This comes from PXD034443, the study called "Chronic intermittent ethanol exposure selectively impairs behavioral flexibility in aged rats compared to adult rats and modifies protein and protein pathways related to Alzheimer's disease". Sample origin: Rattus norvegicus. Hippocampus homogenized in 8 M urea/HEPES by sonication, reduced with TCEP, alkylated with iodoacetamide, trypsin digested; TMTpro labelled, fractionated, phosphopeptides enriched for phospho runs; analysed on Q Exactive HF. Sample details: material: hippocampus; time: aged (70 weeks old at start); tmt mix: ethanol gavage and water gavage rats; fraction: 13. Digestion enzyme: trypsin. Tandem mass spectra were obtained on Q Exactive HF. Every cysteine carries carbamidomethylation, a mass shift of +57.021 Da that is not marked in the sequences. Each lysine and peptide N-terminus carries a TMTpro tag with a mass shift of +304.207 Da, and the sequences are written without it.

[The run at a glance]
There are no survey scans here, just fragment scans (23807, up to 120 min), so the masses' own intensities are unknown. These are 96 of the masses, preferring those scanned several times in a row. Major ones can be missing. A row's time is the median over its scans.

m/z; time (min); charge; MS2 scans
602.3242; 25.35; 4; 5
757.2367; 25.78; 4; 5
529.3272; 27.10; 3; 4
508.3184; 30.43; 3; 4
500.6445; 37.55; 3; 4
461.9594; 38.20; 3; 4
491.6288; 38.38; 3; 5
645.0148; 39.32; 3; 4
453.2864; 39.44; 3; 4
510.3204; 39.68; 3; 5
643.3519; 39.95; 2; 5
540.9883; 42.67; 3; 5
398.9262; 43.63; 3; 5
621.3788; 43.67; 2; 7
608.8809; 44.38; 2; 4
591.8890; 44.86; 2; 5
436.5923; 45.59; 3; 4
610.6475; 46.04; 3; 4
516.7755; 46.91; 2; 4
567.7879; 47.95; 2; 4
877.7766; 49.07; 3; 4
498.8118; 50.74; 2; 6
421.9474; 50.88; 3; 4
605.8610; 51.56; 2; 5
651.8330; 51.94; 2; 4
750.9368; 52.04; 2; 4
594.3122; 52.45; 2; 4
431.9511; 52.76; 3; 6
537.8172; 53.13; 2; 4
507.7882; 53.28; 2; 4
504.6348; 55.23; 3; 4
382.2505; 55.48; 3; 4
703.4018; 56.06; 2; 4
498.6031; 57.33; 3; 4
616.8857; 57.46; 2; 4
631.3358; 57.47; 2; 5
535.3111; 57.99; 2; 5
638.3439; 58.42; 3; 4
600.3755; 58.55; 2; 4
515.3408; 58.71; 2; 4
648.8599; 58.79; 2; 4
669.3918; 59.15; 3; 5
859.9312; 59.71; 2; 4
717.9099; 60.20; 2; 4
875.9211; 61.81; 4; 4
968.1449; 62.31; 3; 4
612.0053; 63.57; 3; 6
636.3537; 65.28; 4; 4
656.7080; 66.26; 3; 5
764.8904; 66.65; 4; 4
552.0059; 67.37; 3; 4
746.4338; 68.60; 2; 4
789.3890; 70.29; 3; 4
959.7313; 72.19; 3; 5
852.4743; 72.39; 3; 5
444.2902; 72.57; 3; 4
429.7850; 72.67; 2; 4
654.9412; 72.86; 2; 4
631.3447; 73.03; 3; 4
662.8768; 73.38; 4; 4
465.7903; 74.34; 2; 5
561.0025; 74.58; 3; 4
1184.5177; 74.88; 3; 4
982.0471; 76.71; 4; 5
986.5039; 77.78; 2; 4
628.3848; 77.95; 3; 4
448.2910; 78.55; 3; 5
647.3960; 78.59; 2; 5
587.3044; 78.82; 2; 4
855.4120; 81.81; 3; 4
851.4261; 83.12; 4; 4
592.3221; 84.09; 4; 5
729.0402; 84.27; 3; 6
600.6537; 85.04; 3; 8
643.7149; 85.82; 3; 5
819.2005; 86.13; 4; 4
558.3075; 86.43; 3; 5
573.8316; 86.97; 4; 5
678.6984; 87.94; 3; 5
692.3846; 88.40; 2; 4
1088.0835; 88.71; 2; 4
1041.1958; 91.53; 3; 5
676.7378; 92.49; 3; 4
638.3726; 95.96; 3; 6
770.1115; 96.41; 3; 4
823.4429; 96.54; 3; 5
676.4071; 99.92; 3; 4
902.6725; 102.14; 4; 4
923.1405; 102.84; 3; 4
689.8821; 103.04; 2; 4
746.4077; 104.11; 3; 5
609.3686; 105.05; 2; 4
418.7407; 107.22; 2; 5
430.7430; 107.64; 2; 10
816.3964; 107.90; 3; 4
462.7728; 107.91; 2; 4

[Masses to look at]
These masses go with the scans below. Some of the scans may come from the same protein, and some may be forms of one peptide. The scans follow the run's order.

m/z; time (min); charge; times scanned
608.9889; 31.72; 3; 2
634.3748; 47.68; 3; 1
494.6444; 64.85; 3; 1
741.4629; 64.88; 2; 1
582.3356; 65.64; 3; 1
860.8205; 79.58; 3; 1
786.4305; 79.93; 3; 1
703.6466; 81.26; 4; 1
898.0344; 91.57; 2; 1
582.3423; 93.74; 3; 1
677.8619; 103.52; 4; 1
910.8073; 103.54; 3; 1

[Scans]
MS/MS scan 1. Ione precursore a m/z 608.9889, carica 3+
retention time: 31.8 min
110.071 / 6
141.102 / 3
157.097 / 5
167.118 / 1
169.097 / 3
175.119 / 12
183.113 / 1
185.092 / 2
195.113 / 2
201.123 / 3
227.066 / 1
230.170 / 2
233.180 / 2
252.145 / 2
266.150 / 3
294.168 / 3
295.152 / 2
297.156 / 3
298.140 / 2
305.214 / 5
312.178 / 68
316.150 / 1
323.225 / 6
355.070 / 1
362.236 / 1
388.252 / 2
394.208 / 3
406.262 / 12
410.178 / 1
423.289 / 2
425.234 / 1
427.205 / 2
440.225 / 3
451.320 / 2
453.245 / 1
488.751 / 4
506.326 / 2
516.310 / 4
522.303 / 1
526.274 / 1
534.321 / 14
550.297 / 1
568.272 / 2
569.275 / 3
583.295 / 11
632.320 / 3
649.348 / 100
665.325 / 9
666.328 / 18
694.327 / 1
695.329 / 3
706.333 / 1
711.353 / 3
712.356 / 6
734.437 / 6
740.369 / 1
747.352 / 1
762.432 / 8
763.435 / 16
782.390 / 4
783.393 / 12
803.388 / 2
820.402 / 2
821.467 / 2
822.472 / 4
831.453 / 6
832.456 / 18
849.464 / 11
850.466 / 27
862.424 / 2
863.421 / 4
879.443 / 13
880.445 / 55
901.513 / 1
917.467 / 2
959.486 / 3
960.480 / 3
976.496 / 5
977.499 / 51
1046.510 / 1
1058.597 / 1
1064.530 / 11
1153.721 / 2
Suggested sequence: TQDISPPAQGVDHR (99%)
Protein: Roundabout guidance receptor 2 (Robo2, A0ABK0LCL0)
Peak assignments:
110.071 → Imm-H
141.102 → internal PA-CO
157.097 → internal GV
167.118 → internal PP-CO
169.097 → internal PA
175.119 → y1
183.113 → internal IS-H2O
185.092 → internal SP
195.113 → internal PP
201.123 → internal IS
266.150 → internal PPA
294.168 → y2-H2O
295.152 → y2-NH3
297.156 → internal PAQ
298.140 → internal DIS-H2O
305.214 → intact tag
312.178 → y2
316.150 → internal DIS
394.208 → internal PPAQ
406.262 → b1
410.178 → y3-NH3
427.205 → y3
440.225 → y8(2+)
453.245 → internal PAQGV
488.751 → y9(2+)
506.326 → a2
516.310 → b2-H2O
526.274 → y4
534.321 → b2
550.297 → internal PPAQGV
568.272 → internal PAQGVD
583.295 → y5
632.320 → b3-NH3
649.348 → b3
694.327 → y6-NH3
711.353 → y6
734.437 → a4
762.432 → b4
782.390 → y7
821.467 → a5
831.453 → b5-H2O
849.464 → b5
862.424 → y8-NH3
879.443 → y8
976.496 → y9
1046.510 → y10-NH3

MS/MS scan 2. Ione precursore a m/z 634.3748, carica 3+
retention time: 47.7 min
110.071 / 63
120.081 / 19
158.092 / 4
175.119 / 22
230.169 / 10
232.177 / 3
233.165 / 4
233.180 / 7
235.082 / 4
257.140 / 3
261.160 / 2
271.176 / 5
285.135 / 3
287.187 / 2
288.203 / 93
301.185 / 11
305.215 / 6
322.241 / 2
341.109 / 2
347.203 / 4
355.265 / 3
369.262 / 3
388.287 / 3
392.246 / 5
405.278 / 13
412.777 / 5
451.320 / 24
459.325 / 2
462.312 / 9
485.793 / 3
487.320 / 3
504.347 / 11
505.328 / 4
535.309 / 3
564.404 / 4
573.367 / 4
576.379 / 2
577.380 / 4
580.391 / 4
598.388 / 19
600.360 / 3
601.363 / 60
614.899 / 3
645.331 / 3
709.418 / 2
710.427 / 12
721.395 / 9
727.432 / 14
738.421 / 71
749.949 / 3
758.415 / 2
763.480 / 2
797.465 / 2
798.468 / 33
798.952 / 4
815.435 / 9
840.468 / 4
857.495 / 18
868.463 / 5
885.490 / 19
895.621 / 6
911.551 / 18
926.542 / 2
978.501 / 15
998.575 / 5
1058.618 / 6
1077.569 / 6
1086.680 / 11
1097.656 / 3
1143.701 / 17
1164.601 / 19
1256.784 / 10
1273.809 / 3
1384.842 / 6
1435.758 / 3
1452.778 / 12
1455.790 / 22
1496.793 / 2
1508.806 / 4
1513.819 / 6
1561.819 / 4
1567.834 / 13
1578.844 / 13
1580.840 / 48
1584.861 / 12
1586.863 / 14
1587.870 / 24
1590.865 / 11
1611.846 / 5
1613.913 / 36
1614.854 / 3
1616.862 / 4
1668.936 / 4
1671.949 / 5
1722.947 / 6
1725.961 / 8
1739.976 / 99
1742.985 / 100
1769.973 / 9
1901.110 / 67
Suggested sequence: KSVYGLQNDIR (99%)
Protein: Regulator of G-protein signaling 7 (Rgs7, P49803)
Peak assignments:
158.092 → y1-NH3
175.119 → y1
271.176 → y2-NH3
288.203 → y2
305.215 → intact tag
369.262 → b1(2+)
412.777 → b2(2+)
462.312 → b3(2+)
645.331 → y5
749.949 → b8(2+)
758.415 → y6
798.952 → b9-NH3(2+)
815.435 → y7
895.621 → a3
978.501 → y8
1077.569 → y9
1086.680 → b4
1143.701 → b5
1164.601 → y10
1256.784 → b6
1384.842 → b7
1613.913 → b9
1901.110 → precursor

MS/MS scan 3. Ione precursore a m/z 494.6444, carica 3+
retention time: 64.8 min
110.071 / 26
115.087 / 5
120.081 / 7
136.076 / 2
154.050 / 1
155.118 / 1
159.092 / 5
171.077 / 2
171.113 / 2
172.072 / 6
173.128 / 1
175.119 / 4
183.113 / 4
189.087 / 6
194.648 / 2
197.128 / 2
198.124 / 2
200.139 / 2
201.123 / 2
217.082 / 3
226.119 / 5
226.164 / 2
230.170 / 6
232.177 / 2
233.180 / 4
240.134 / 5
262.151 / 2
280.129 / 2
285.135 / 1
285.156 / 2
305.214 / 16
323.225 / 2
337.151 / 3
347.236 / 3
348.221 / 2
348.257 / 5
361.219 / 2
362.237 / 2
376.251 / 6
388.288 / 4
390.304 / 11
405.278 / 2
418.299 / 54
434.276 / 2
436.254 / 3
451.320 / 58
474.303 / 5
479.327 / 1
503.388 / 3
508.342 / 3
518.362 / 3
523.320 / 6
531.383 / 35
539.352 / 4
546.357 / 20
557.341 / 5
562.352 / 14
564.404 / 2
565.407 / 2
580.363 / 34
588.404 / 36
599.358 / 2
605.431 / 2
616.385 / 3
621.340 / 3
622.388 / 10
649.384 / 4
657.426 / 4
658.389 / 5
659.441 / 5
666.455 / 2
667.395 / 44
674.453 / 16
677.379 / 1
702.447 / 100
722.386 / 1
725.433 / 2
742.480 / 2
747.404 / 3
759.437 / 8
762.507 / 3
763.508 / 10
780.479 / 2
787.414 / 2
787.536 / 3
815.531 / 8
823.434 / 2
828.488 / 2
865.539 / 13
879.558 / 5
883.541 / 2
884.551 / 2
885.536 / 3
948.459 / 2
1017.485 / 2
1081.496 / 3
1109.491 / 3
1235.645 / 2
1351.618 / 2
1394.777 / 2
Suggested sequence: LIGNLSEK (99%)
Protein: Cytoskeleton-associated protein 5 (Ckap5, A0A8I6ALB1)
Peak assignments:
171.113 → internal IG
172.072 → internal GN
173.128 → internal LS-CO
183.113 → internal LS-H2O
189.087 → internal SE-CO
201.123 → internal LS
217.082 → internal SE
226.164 → y1(2+)
285.156 → internal IGN
305.214 → intact tag
390.304 → a1
418.299 → b1
451.320 → y1
503.388 → a2
531.383 → b2
562.352 → y2-H2O
580.363 → y2
588.404 → b3
649.384 → y3-H2O
667.395 → y3
674.453 → a4
702.447 → b4
780.479 → y4
787.536 → a5
815.531 → b5
884.551 → b6-H2O
885.536 → b6-NH3
Likely co-fragmented peptide: GAILTTM[Oxidation]LVSR (3+), giving y1 175.119, y2 262.151, y3 361.219, y4 474.303, b3 546.357, y5 621.340, b4 659.441, y6 722.386, y7 823.434

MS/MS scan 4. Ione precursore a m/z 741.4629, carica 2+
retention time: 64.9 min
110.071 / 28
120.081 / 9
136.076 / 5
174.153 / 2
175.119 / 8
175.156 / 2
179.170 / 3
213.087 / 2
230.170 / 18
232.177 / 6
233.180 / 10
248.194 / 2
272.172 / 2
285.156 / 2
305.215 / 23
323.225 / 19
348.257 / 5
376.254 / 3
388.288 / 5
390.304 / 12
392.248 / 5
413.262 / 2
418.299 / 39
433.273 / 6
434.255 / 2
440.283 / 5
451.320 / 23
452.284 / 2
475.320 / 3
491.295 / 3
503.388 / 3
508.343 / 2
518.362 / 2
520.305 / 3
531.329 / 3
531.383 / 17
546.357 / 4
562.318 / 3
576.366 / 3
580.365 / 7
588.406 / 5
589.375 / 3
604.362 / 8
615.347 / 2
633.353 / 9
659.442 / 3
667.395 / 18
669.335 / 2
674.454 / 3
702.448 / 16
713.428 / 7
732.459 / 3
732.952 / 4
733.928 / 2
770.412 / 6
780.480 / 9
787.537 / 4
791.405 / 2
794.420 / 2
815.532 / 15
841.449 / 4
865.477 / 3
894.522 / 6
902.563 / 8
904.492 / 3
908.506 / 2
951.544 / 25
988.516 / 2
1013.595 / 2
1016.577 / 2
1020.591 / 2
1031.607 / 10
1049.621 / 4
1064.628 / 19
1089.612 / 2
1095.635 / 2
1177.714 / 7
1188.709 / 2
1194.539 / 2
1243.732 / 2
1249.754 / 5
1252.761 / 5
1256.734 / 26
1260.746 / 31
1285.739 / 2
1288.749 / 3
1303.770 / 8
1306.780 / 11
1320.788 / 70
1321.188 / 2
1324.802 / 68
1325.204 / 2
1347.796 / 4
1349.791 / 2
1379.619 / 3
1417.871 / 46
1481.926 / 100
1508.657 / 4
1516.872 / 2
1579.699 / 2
Same neutral mass as scan 3, at another charge and at about the same time. Recurring here: that scan's b2, b3, b4, b5, y1, y2, y3 and y4.
Suggested sequence: LIGNLSEK (99%)
Protein: Cytoskeleton-associated protein 5 (Ckap5, A0A8I6ALB1)
Peak assignments:
285.156 → internal IGN
305.215 → intact tag
390.304 → a1
418.299 → b1
451.320 → y1
503.388 → a2
531.383 → b2
580.365 → y2
588.406 → b3
667.395 → y3
674.454 → a4
702.448 → b4
732.459 → precursor-H2O(2+)
732.952 → precursor-NH3(2+)
780.480 → y4
787.537 → a5
815.532 → b5
894.522 → y5
902.563 → b6
951.544 → y6
1013.595 → b7-H2O
1031.607 → b7
1064.628 → y7
1481.926 → precursor

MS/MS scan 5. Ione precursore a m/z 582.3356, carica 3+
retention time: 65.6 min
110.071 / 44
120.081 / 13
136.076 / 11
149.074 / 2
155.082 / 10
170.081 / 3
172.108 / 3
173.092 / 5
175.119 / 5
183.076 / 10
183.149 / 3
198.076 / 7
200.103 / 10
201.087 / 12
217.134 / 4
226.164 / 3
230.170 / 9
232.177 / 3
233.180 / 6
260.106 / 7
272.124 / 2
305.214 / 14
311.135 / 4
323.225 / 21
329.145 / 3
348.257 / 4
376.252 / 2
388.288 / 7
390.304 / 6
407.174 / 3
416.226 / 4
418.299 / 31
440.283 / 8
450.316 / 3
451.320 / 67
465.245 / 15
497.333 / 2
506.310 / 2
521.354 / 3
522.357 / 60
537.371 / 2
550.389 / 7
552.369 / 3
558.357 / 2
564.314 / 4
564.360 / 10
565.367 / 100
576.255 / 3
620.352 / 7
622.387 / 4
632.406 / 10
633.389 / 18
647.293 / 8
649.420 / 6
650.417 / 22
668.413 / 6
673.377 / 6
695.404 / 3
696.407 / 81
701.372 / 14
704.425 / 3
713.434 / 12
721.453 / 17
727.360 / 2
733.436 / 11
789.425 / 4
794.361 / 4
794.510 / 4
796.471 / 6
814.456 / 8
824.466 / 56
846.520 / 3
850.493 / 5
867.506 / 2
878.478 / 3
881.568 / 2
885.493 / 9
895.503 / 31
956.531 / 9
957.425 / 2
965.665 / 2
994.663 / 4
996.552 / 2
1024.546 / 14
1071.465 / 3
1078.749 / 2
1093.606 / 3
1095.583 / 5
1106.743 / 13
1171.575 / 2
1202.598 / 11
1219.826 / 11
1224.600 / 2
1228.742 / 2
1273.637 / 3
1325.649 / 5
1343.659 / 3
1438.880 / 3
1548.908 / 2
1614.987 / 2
Suggested sequence: IFMQAEAQAK (99%)
Protein: Regulator of G-protein signaling 7 (Rgs7, P49803)
Peak assignments:
120.081 → Imm-F
172.108 → internal QA-CO
173.092 → internal AE-CO
183.076 → internal AE-H2O
200.103 → internal QA
201.087 → internal AE
226.164 → y1(2+)
260.106 → internal MQ
272.124 → internal AEA
305.214 → intact tag
311.135 → internal QAE-H2O
329.145 → internal QAE
390.304 → a1
407.174 → internal FMQ
418.299 → b1
451.320 → y1
522.357 → y2
537.371 → a2
565.367 → b2
632.406 → y3-H2O
633.389 → y3-NH3
650.417 → y3
668.413 → a3
696.407 → b3
704.425 → y4-NH3
721.453 → y4
796.471 → a4
824.466 → b4
850.493 → y5
867.506 → a5
878.478 → b5-NH3
895.503 → b5
996.552 → a6
1024.546 → b6
1095.583 → b7

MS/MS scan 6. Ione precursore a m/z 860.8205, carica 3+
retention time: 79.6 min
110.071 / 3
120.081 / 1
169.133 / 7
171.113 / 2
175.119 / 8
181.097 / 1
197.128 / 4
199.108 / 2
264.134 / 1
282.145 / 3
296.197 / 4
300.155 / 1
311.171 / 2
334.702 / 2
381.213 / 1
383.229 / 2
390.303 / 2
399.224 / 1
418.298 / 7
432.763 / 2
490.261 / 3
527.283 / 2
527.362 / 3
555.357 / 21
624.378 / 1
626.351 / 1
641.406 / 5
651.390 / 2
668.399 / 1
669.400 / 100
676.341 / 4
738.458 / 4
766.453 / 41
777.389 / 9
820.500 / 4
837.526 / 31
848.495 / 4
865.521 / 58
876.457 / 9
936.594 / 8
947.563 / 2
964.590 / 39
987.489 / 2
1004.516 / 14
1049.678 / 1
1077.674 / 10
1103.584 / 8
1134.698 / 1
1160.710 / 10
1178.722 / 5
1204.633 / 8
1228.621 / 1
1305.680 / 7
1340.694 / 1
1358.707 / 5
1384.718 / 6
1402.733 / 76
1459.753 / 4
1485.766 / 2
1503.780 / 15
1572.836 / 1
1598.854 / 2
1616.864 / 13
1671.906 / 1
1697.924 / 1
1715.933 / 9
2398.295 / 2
Suggested sequence: LHNPVVLTPTTVQVTWTVDR (99%)
Protein: Roundabout guidance receptor 2 (Robo2, A0ABK0LCL0)
Peak assignments:
110.071 → Imm-H
169.133 → internal PV-CO
171.113 → internal TP-CO
175.119 → y1
181.097 → internal TP-H2O
197.128 → internal PV
199.108 → internal TP
282.145 → internal TPT-H2O
296.197 → internal PVV
300.155 → internal TPT
311.171 → internal NPV
390.303 → a1
399.224 → internal PTTV
418.298 → b1
490.261 → y4
527.283 → internal PTTVQ
527.362 → a2
555.357 → b2
626.351 → internal PTTVQV
641.406 → a3
651.390 → b3-H2O
669.400 → b3
676.341 → y5
738.458 → a4
766.453 → b4
777.389 → y6
837.526 → a5
848.495 → b5-NH3
865.521 → b5
876.457 → y7
936.594 → a6
947.563 → b6-NH3
964.590 → b6
987.489 → y8-NH3
1004.516 → y8
1049.678 → a7
1077.674 → b7
1103.584 → y9
1160.710 → b8-H2O
1178.722 → b8
1204.633 → y10
1305.680 → y11
1384.718 → y12-H2O
1402.733 → y12
1485.766 → y13-H2O
1503.780 → y13
1598.854 → y14-H2O
1616.864 → y14
1697.924 → y15-H2O
1715.933 → y15

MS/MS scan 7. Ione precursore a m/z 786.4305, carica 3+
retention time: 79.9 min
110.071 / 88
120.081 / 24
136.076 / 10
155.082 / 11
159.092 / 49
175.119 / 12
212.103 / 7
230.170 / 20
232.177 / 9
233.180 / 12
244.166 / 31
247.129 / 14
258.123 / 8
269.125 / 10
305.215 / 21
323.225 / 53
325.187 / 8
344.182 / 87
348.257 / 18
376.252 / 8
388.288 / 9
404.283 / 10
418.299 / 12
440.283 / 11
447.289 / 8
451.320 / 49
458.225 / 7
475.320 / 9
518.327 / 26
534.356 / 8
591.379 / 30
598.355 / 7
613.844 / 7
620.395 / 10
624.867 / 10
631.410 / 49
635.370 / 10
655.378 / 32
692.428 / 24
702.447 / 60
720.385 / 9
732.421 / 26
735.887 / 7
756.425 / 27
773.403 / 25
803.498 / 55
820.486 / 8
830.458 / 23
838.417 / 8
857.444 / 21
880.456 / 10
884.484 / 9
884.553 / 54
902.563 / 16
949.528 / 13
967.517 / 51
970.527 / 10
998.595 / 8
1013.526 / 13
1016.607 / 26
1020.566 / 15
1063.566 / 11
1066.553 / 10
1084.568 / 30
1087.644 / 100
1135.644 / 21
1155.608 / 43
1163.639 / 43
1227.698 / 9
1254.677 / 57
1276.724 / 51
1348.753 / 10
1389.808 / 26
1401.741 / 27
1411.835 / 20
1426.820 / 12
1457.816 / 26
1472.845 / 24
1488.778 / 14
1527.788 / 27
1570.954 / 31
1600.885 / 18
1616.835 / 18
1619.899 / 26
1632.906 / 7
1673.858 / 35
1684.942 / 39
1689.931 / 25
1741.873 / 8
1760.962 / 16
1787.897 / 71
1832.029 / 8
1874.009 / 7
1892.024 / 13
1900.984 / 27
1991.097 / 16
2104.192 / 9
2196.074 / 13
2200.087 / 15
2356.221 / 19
Suggested sequence: AAALATVNAWAEQTGM[Oxidation]K (99%)
Protein: Cytoskeleton-associated protein 5 (Ckap5, A0A8I6ALB1)
Peak assignments:
159.092 → Imm-W
305.215 → intact tag
348.257 → a1
376.252 → b1
447.289 → b2
451.320 → y1
518.327 → b3
534.356 → y2-CH4SO
591.379 → y3-CH4SO
598.355 → y2
631.410 → b4
655.378 → y3
692.428 → y4-CH4SO
702.447 → b5
756.425 → y4
803.498 → b6
820.486 → y5-CH4SO
884.484 → y5
884.553 → b7-H2O
902.563 → b7
949.528 → y6-CH4SO
998.595 → b8-H2O
1013.526 → y6
1016.607 → b8
1020.566 → y7-CH4SO
1066.553 → y7-H2O
1084.568 → y7
1087.644 → b9

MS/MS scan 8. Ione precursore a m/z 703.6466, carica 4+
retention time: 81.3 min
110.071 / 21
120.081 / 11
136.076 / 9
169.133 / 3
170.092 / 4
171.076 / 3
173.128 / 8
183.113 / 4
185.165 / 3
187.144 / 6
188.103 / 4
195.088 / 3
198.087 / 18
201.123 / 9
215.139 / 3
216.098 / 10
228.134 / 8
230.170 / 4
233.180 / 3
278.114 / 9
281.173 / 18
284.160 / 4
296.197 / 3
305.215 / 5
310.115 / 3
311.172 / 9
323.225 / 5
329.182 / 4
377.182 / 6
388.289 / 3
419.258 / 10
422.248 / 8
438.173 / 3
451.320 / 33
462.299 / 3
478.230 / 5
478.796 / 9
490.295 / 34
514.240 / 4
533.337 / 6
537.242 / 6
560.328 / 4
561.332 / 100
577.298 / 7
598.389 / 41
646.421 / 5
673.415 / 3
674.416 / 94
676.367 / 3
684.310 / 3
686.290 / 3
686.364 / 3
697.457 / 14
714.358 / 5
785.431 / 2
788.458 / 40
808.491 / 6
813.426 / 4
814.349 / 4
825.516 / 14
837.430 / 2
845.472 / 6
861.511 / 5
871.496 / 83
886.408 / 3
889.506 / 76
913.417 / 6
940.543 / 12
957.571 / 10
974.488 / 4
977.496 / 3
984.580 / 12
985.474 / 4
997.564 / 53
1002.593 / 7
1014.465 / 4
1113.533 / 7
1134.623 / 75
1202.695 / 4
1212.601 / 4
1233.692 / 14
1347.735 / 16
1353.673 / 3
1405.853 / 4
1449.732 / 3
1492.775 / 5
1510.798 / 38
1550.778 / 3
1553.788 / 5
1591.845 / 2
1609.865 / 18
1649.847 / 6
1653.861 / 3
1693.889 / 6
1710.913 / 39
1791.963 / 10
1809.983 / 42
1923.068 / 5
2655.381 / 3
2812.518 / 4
Suggested sequence: NAALNTIVTVYNVHGDQVFK (99%)
Protein: Cytoskeleton-associated protein 5 (Ckap5, A0A8I6ALB1)
Peak assignments:
110.071 → Imm-H
120.081 → Imm-F
136.076 → Imm-Y
173.128 → internal VT-CO
183.113 → internal VT-H2O
187.144 → internal TI-CO
188.103 → internal NT-CO
195.088 → internal HG
198.087 → internal NT-H2O
201.123 → internal VT
215.139 → internal TI
216.098 → internal NT
228.134 → internal LN
278.114 → internal YN
305.215 → intact tag
310.115 → internal HGD
311.172 → internal LNT-H2O
329.182 → internal LNT
377.182 → internal VYN
419.258 → b1
438.173 → internal HGDQ
451.320 → y1
462.299 → a2
478.230 → internal TVYN
490.295 → b2
514.240 → internal YNVH
533.337 → a3
561.332 → b3
598.389 → y2
646.421 → a4
674.416 → b4
697.457 → y3
788.458 → b5
808.491 → y4-NH3
825.516 → y4
861.511 → a6
871.496 → b6-H2O
889.506 → b6
940.543 → y5
984.580 → b7-H2O
997.564 → y6
1002.593 → b7
1134.623 → y7
1233.692 → y8
1347.735 → y9
1492.775 → y10-H2O
1510.798 → y10
1591.845 → y11-H2O
1609.865 → y11
1693.889 → y12-NH3
1710.913 → y12
1791.963 → y13-H2O
1809.983 → y13
1923.068 → y14

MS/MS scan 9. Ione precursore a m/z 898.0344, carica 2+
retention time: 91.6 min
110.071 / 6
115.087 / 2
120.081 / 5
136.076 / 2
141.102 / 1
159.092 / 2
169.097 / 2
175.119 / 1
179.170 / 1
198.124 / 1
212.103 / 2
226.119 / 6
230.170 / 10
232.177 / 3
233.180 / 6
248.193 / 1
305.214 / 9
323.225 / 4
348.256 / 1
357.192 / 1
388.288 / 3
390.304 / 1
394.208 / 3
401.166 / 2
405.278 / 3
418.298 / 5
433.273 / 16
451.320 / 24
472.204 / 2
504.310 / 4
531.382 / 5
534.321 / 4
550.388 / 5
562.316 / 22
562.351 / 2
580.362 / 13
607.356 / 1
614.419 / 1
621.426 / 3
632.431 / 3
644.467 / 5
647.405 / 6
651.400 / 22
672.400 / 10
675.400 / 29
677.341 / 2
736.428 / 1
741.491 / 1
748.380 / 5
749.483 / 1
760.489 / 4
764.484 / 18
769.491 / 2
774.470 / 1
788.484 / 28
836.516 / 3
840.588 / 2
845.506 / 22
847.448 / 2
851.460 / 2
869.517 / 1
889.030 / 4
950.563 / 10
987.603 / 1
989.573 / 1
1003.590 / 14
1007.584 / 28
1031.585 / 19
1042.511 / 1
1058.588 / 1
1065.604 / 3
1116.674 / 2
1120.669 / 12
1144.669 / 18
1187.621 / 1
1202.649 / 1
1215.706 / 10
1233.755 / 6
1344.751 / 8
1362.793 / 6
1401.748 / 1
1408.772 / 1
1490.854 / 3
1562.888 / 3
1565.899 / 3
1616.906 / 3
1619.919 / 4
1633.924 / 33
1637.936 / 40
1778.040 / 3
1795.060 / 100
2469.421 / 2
Suggested sequence: QELLGWLAEK (99%)
Protein: Cytoskeleton-associated protein 5 (Ckap5, A0A8I6ALB1)
Peak assignments:
159.092 → Imm-W
305.214 → intact tag
357.192 → internal LGW
405.278 → a1
433.273 → b1
451.320 → y1
534.321 → a2
562.316 → b2
562.351 → y2-H2O
580.362 → y2
647.405 → a3
651.400 → y3
675.400 → b3
760.489 → a4
764.484 → y4
788.484 → b4
845.506 → b5
889.030 → precursor-H2O(2+)
950.563 → y5
989.573 → y6-H2O
1003.590 → a6
1007.584 → y6
1031.585 → b6
1116.674 → a7
1120.669 → y7
1144.669 → b7
1215.706 → b8
1233.755 → y8
1344.751 → b9
1362.793 → y9
1795.060 → precursor

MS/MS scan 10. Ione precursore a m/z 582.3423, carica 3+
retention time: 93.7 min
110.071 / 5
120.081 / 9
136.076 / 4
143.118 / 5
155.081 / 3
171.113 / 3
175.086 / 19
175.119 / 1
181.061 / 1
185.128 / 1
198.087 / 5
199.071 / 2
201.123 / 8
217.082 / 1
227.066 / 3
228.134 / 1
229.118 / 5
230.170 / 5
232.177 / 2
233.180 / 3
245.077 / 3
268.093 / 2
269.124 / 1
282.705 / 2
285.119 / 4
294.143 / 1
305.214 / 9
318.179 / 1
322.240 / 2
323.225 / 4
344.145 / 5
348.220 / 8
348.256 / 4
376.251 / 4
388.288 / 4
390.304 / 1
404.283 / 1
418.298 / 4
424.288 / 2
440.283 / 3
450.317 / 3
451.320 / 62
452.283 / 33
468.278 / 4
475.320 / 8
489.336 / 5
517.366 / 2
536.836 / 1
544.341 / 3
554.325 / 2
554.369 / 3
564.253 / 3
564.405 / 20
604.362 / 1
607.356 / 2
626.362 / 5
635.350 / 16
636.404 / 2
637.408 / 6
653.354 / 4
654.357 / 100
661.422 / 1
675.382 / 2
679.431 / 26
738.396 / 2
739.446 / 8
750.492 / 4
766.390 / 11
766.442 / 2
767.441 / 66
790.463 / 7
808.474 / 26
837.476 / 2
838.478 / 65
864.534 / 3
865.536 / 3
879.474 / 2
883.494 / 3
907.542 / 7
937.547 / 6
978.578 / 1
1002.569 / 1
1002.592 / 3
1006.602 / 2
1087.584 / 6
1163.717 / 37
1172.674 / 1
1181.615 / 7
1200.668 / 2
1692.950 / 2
Suggested sequence: FW[Oxidation]LAVEDLK (75%)
Protein: Regulator of G-protein signaling 7 (Rgs7, P49803), if the peptide is right
Peak assignments:
120.081 → Imm-F
143.118 → internal AV-CO
171.113 → internal AV
185.128 → internal LA
201.123 → internal VE-CO
217.082 → internal ED-CO
227.066 → internal ED-H2O
229.118 → internal VE
245.077 → internal ED
282.705 → y2(2+)
305.214 → intact tag
344.145 → internal VED
424.288 → a1
451.320 → y1
452.283 → b1
564.405 → y2
626.362 → a2
654.357 → b2
661.422 → y3-H2O
679.431 → y3
739.446 → a3
767.441 → b3
790.463 → y4-H2O
808.474 → y4
838.478 → b4
907.542 → y5
937.547 → b5
978.578 → y6
1181.615 → b7

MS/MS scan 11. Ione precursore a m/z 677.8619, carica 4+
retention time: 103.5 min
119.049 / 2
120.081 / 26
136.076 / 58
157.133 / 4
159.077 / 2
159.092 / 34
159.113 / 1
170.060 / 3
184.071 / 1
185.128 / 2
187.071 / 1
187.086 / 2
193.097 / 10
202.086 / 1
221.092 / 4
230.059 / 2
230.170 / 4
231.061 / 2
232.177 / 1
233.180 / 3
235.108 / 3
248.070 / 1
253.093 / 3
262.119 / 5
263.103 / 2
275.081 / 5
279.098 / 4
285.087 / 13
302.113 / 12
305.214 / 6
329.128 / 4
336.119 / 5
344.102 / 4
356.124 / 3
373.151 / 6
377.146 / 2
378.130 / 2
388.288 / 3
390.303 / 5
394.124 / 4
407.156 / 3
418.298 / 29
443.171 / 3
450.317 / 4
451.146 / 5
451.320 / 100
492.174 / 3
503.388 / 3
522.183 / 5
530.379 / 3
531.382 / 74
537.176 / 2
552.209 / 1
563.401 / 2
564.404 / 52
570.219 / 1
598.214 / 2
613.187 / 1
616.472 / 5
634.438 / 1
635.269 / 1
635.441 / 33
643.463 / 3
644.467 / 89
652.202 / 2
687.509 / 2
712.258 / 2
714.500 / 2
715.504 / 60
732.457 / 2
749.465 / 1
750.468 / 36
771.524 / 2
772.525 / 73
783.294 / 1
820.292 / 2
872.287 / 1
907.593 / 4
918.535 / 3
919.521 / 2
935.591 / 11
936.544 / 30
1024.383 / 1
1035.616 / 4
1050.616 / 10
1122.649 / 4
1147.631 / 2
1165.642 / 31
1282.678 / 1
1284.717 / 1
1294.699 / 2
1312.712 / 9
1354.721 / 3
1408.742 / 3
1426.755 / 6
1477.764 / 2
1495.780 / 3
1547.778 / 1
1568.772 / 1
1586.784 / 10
Suggested sequence: LLLAGYDDFNCSVWDALK (99%)
Protein: Guanine nucleotide-binding protein subunit beta-4 (Gnb4, O35353)
Peak assignments:
120.081 → Imm-F
136.076 → Imm-Y
157.133 → internal LA-CO
159.077 → internal DA-CO
159.092 → Imm-W
185.128 → internal LA
187.071 → internal DA
193.097 → internal GY-CO
221.092 → internal GY
230.059 → internal CS-H2O
231.061 → internal DD
235.108 → internal DF-CO
248.070 → internal CS
262.119 → internal FN
263.103 → internal DF
275.081 → internal NC
279.098 → internal YD
302.113 → internal WD
305.214 → intact tag
336.119 → internal GYD
373.151 → internal WDA
377.146 → internal DFN
378.130 → internal DDF
390.303 → a1
394.124 → internal YDD
407.156 → internal AGYD
418.298 → b1
451.146 → internal GYDD
451.320 → y1
492.174 → internal DDFN
503.388 → a2
531.382 → b2
537.176 → internal DFNC
564.404 → y2
616.472 → a3
635.441 → y3
644.467 → b3
687.509 → a4
715.504 → b4
732.457 → y4-H2O
750.468 → y4
772.525 → b5
907.593 → a6
918.535 → y5-H2O
919.521 → y5-NH3
935.591 → b6
936.544 → y5
1035.616 → y6
1050.616 → b7
1122.649 → y7
1147.631 → b8-H2O
1165.642 → b8
1282.678 → y8
1284.717 → a9
1294.699 → b9-H2O
1312.712 → b9
1354.721 → precursor(2+)
1408.742 → b10-H2O
1426.755 → b10
1568.772 → b11-H2O
1586.784 → b11

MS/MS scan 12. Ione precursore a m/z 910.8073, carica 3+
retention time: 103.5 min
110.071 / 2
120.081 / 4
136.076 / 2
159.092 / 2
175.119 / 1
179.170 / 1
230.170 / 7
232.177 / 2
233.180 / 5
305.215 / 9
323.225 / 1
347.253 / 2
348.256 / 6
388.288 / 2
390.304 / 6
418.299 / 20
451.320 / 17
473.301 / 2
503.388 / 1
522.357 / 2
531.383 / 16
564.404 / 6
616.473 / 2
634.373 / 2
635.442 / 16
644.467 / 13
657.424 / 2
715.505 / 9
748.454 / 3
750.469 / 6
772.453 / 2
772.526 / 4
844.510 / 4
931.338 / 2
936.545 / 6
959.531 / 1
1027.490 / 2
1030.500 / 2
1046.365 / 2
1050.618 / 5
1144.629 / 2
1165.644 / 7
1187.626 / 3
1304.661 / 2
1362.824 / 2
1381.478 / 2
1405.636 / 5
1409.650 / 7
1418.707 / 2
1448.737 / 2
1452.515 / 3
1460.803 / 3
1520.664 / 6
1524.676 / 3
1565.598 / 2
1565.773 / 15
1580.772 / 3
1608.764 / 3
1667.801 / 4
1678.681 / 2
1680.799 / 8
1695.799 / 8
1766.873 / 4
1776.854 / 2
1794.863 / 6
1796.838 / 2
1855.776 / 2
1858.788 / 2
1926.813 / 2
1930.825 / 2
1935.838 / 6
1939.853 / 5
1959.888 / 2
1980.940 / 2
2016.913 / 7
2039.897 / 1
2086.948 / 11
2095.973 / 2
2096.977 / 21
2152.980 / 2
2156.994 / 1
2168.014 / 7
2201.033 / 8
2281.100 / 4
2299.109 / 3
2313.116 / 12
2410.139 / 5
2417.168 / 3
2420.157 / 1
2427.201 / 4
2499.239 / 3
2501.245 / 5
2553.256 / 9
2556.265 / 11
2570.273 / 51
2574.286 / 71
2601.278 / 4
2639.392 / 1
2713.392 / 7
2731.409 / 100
Suggested sequence: unassigned

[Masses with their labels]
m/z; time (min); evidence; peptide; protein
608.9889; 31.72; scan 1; TQDISPPAQGVDHR; Robo2
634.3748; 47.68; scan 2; KSVYGLQNDIR; Rgs7
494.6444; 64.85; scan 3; LIGNLSEK; Ckap5
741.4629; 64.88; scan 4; LIGNLSEK; Ckap5
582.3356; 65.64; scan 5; IFMQAEAQAK; Rgs7
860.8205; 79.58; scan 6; LHNPVVLTPTTVQVTWTVDR; Robo2
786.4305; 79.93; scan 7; AAALATVNAWAEQTGM[Oxidation]K; Ckap5
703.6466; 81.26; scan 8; NAALNTIVTVYNVHGDQVFK; Ckap5
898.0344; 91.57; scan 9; QELLGWLAEK; Ckap5
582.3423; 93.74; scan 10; FW[Oxidation]LAVEDLK (uncertain); Rgs7, if the peptide is right
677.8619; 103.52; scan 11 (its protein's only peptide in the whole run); LLLAGYDDFNCSVWDALK; Gnb4 (rests on one peptide)
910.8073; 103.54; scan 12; not assigned; -

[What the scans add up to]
- Scans 1 and 6: 2 peptides of Roundabout guidance receptor 2 (Robo2, A0ABK0LCL0). These scans cover residues 615-628 and 641-660 of its 1554 residues.
- Scans 2 and 5: 2 peptides of Regulator of G-protein signaling 7 (Rgs7, P49803). These scans cover residues 167-176 and 228-238 of its 477 residues. Scan 10 may belong here too.
- Scans 3, 4, 7, 8 and 9: 4 peptides of Cytoskeleton-associated protein 5 (Ckap5, A0A8I6ALB1). These scans cover residues 959-975, 996-1005 and 1384-1411 of its 2040 residues.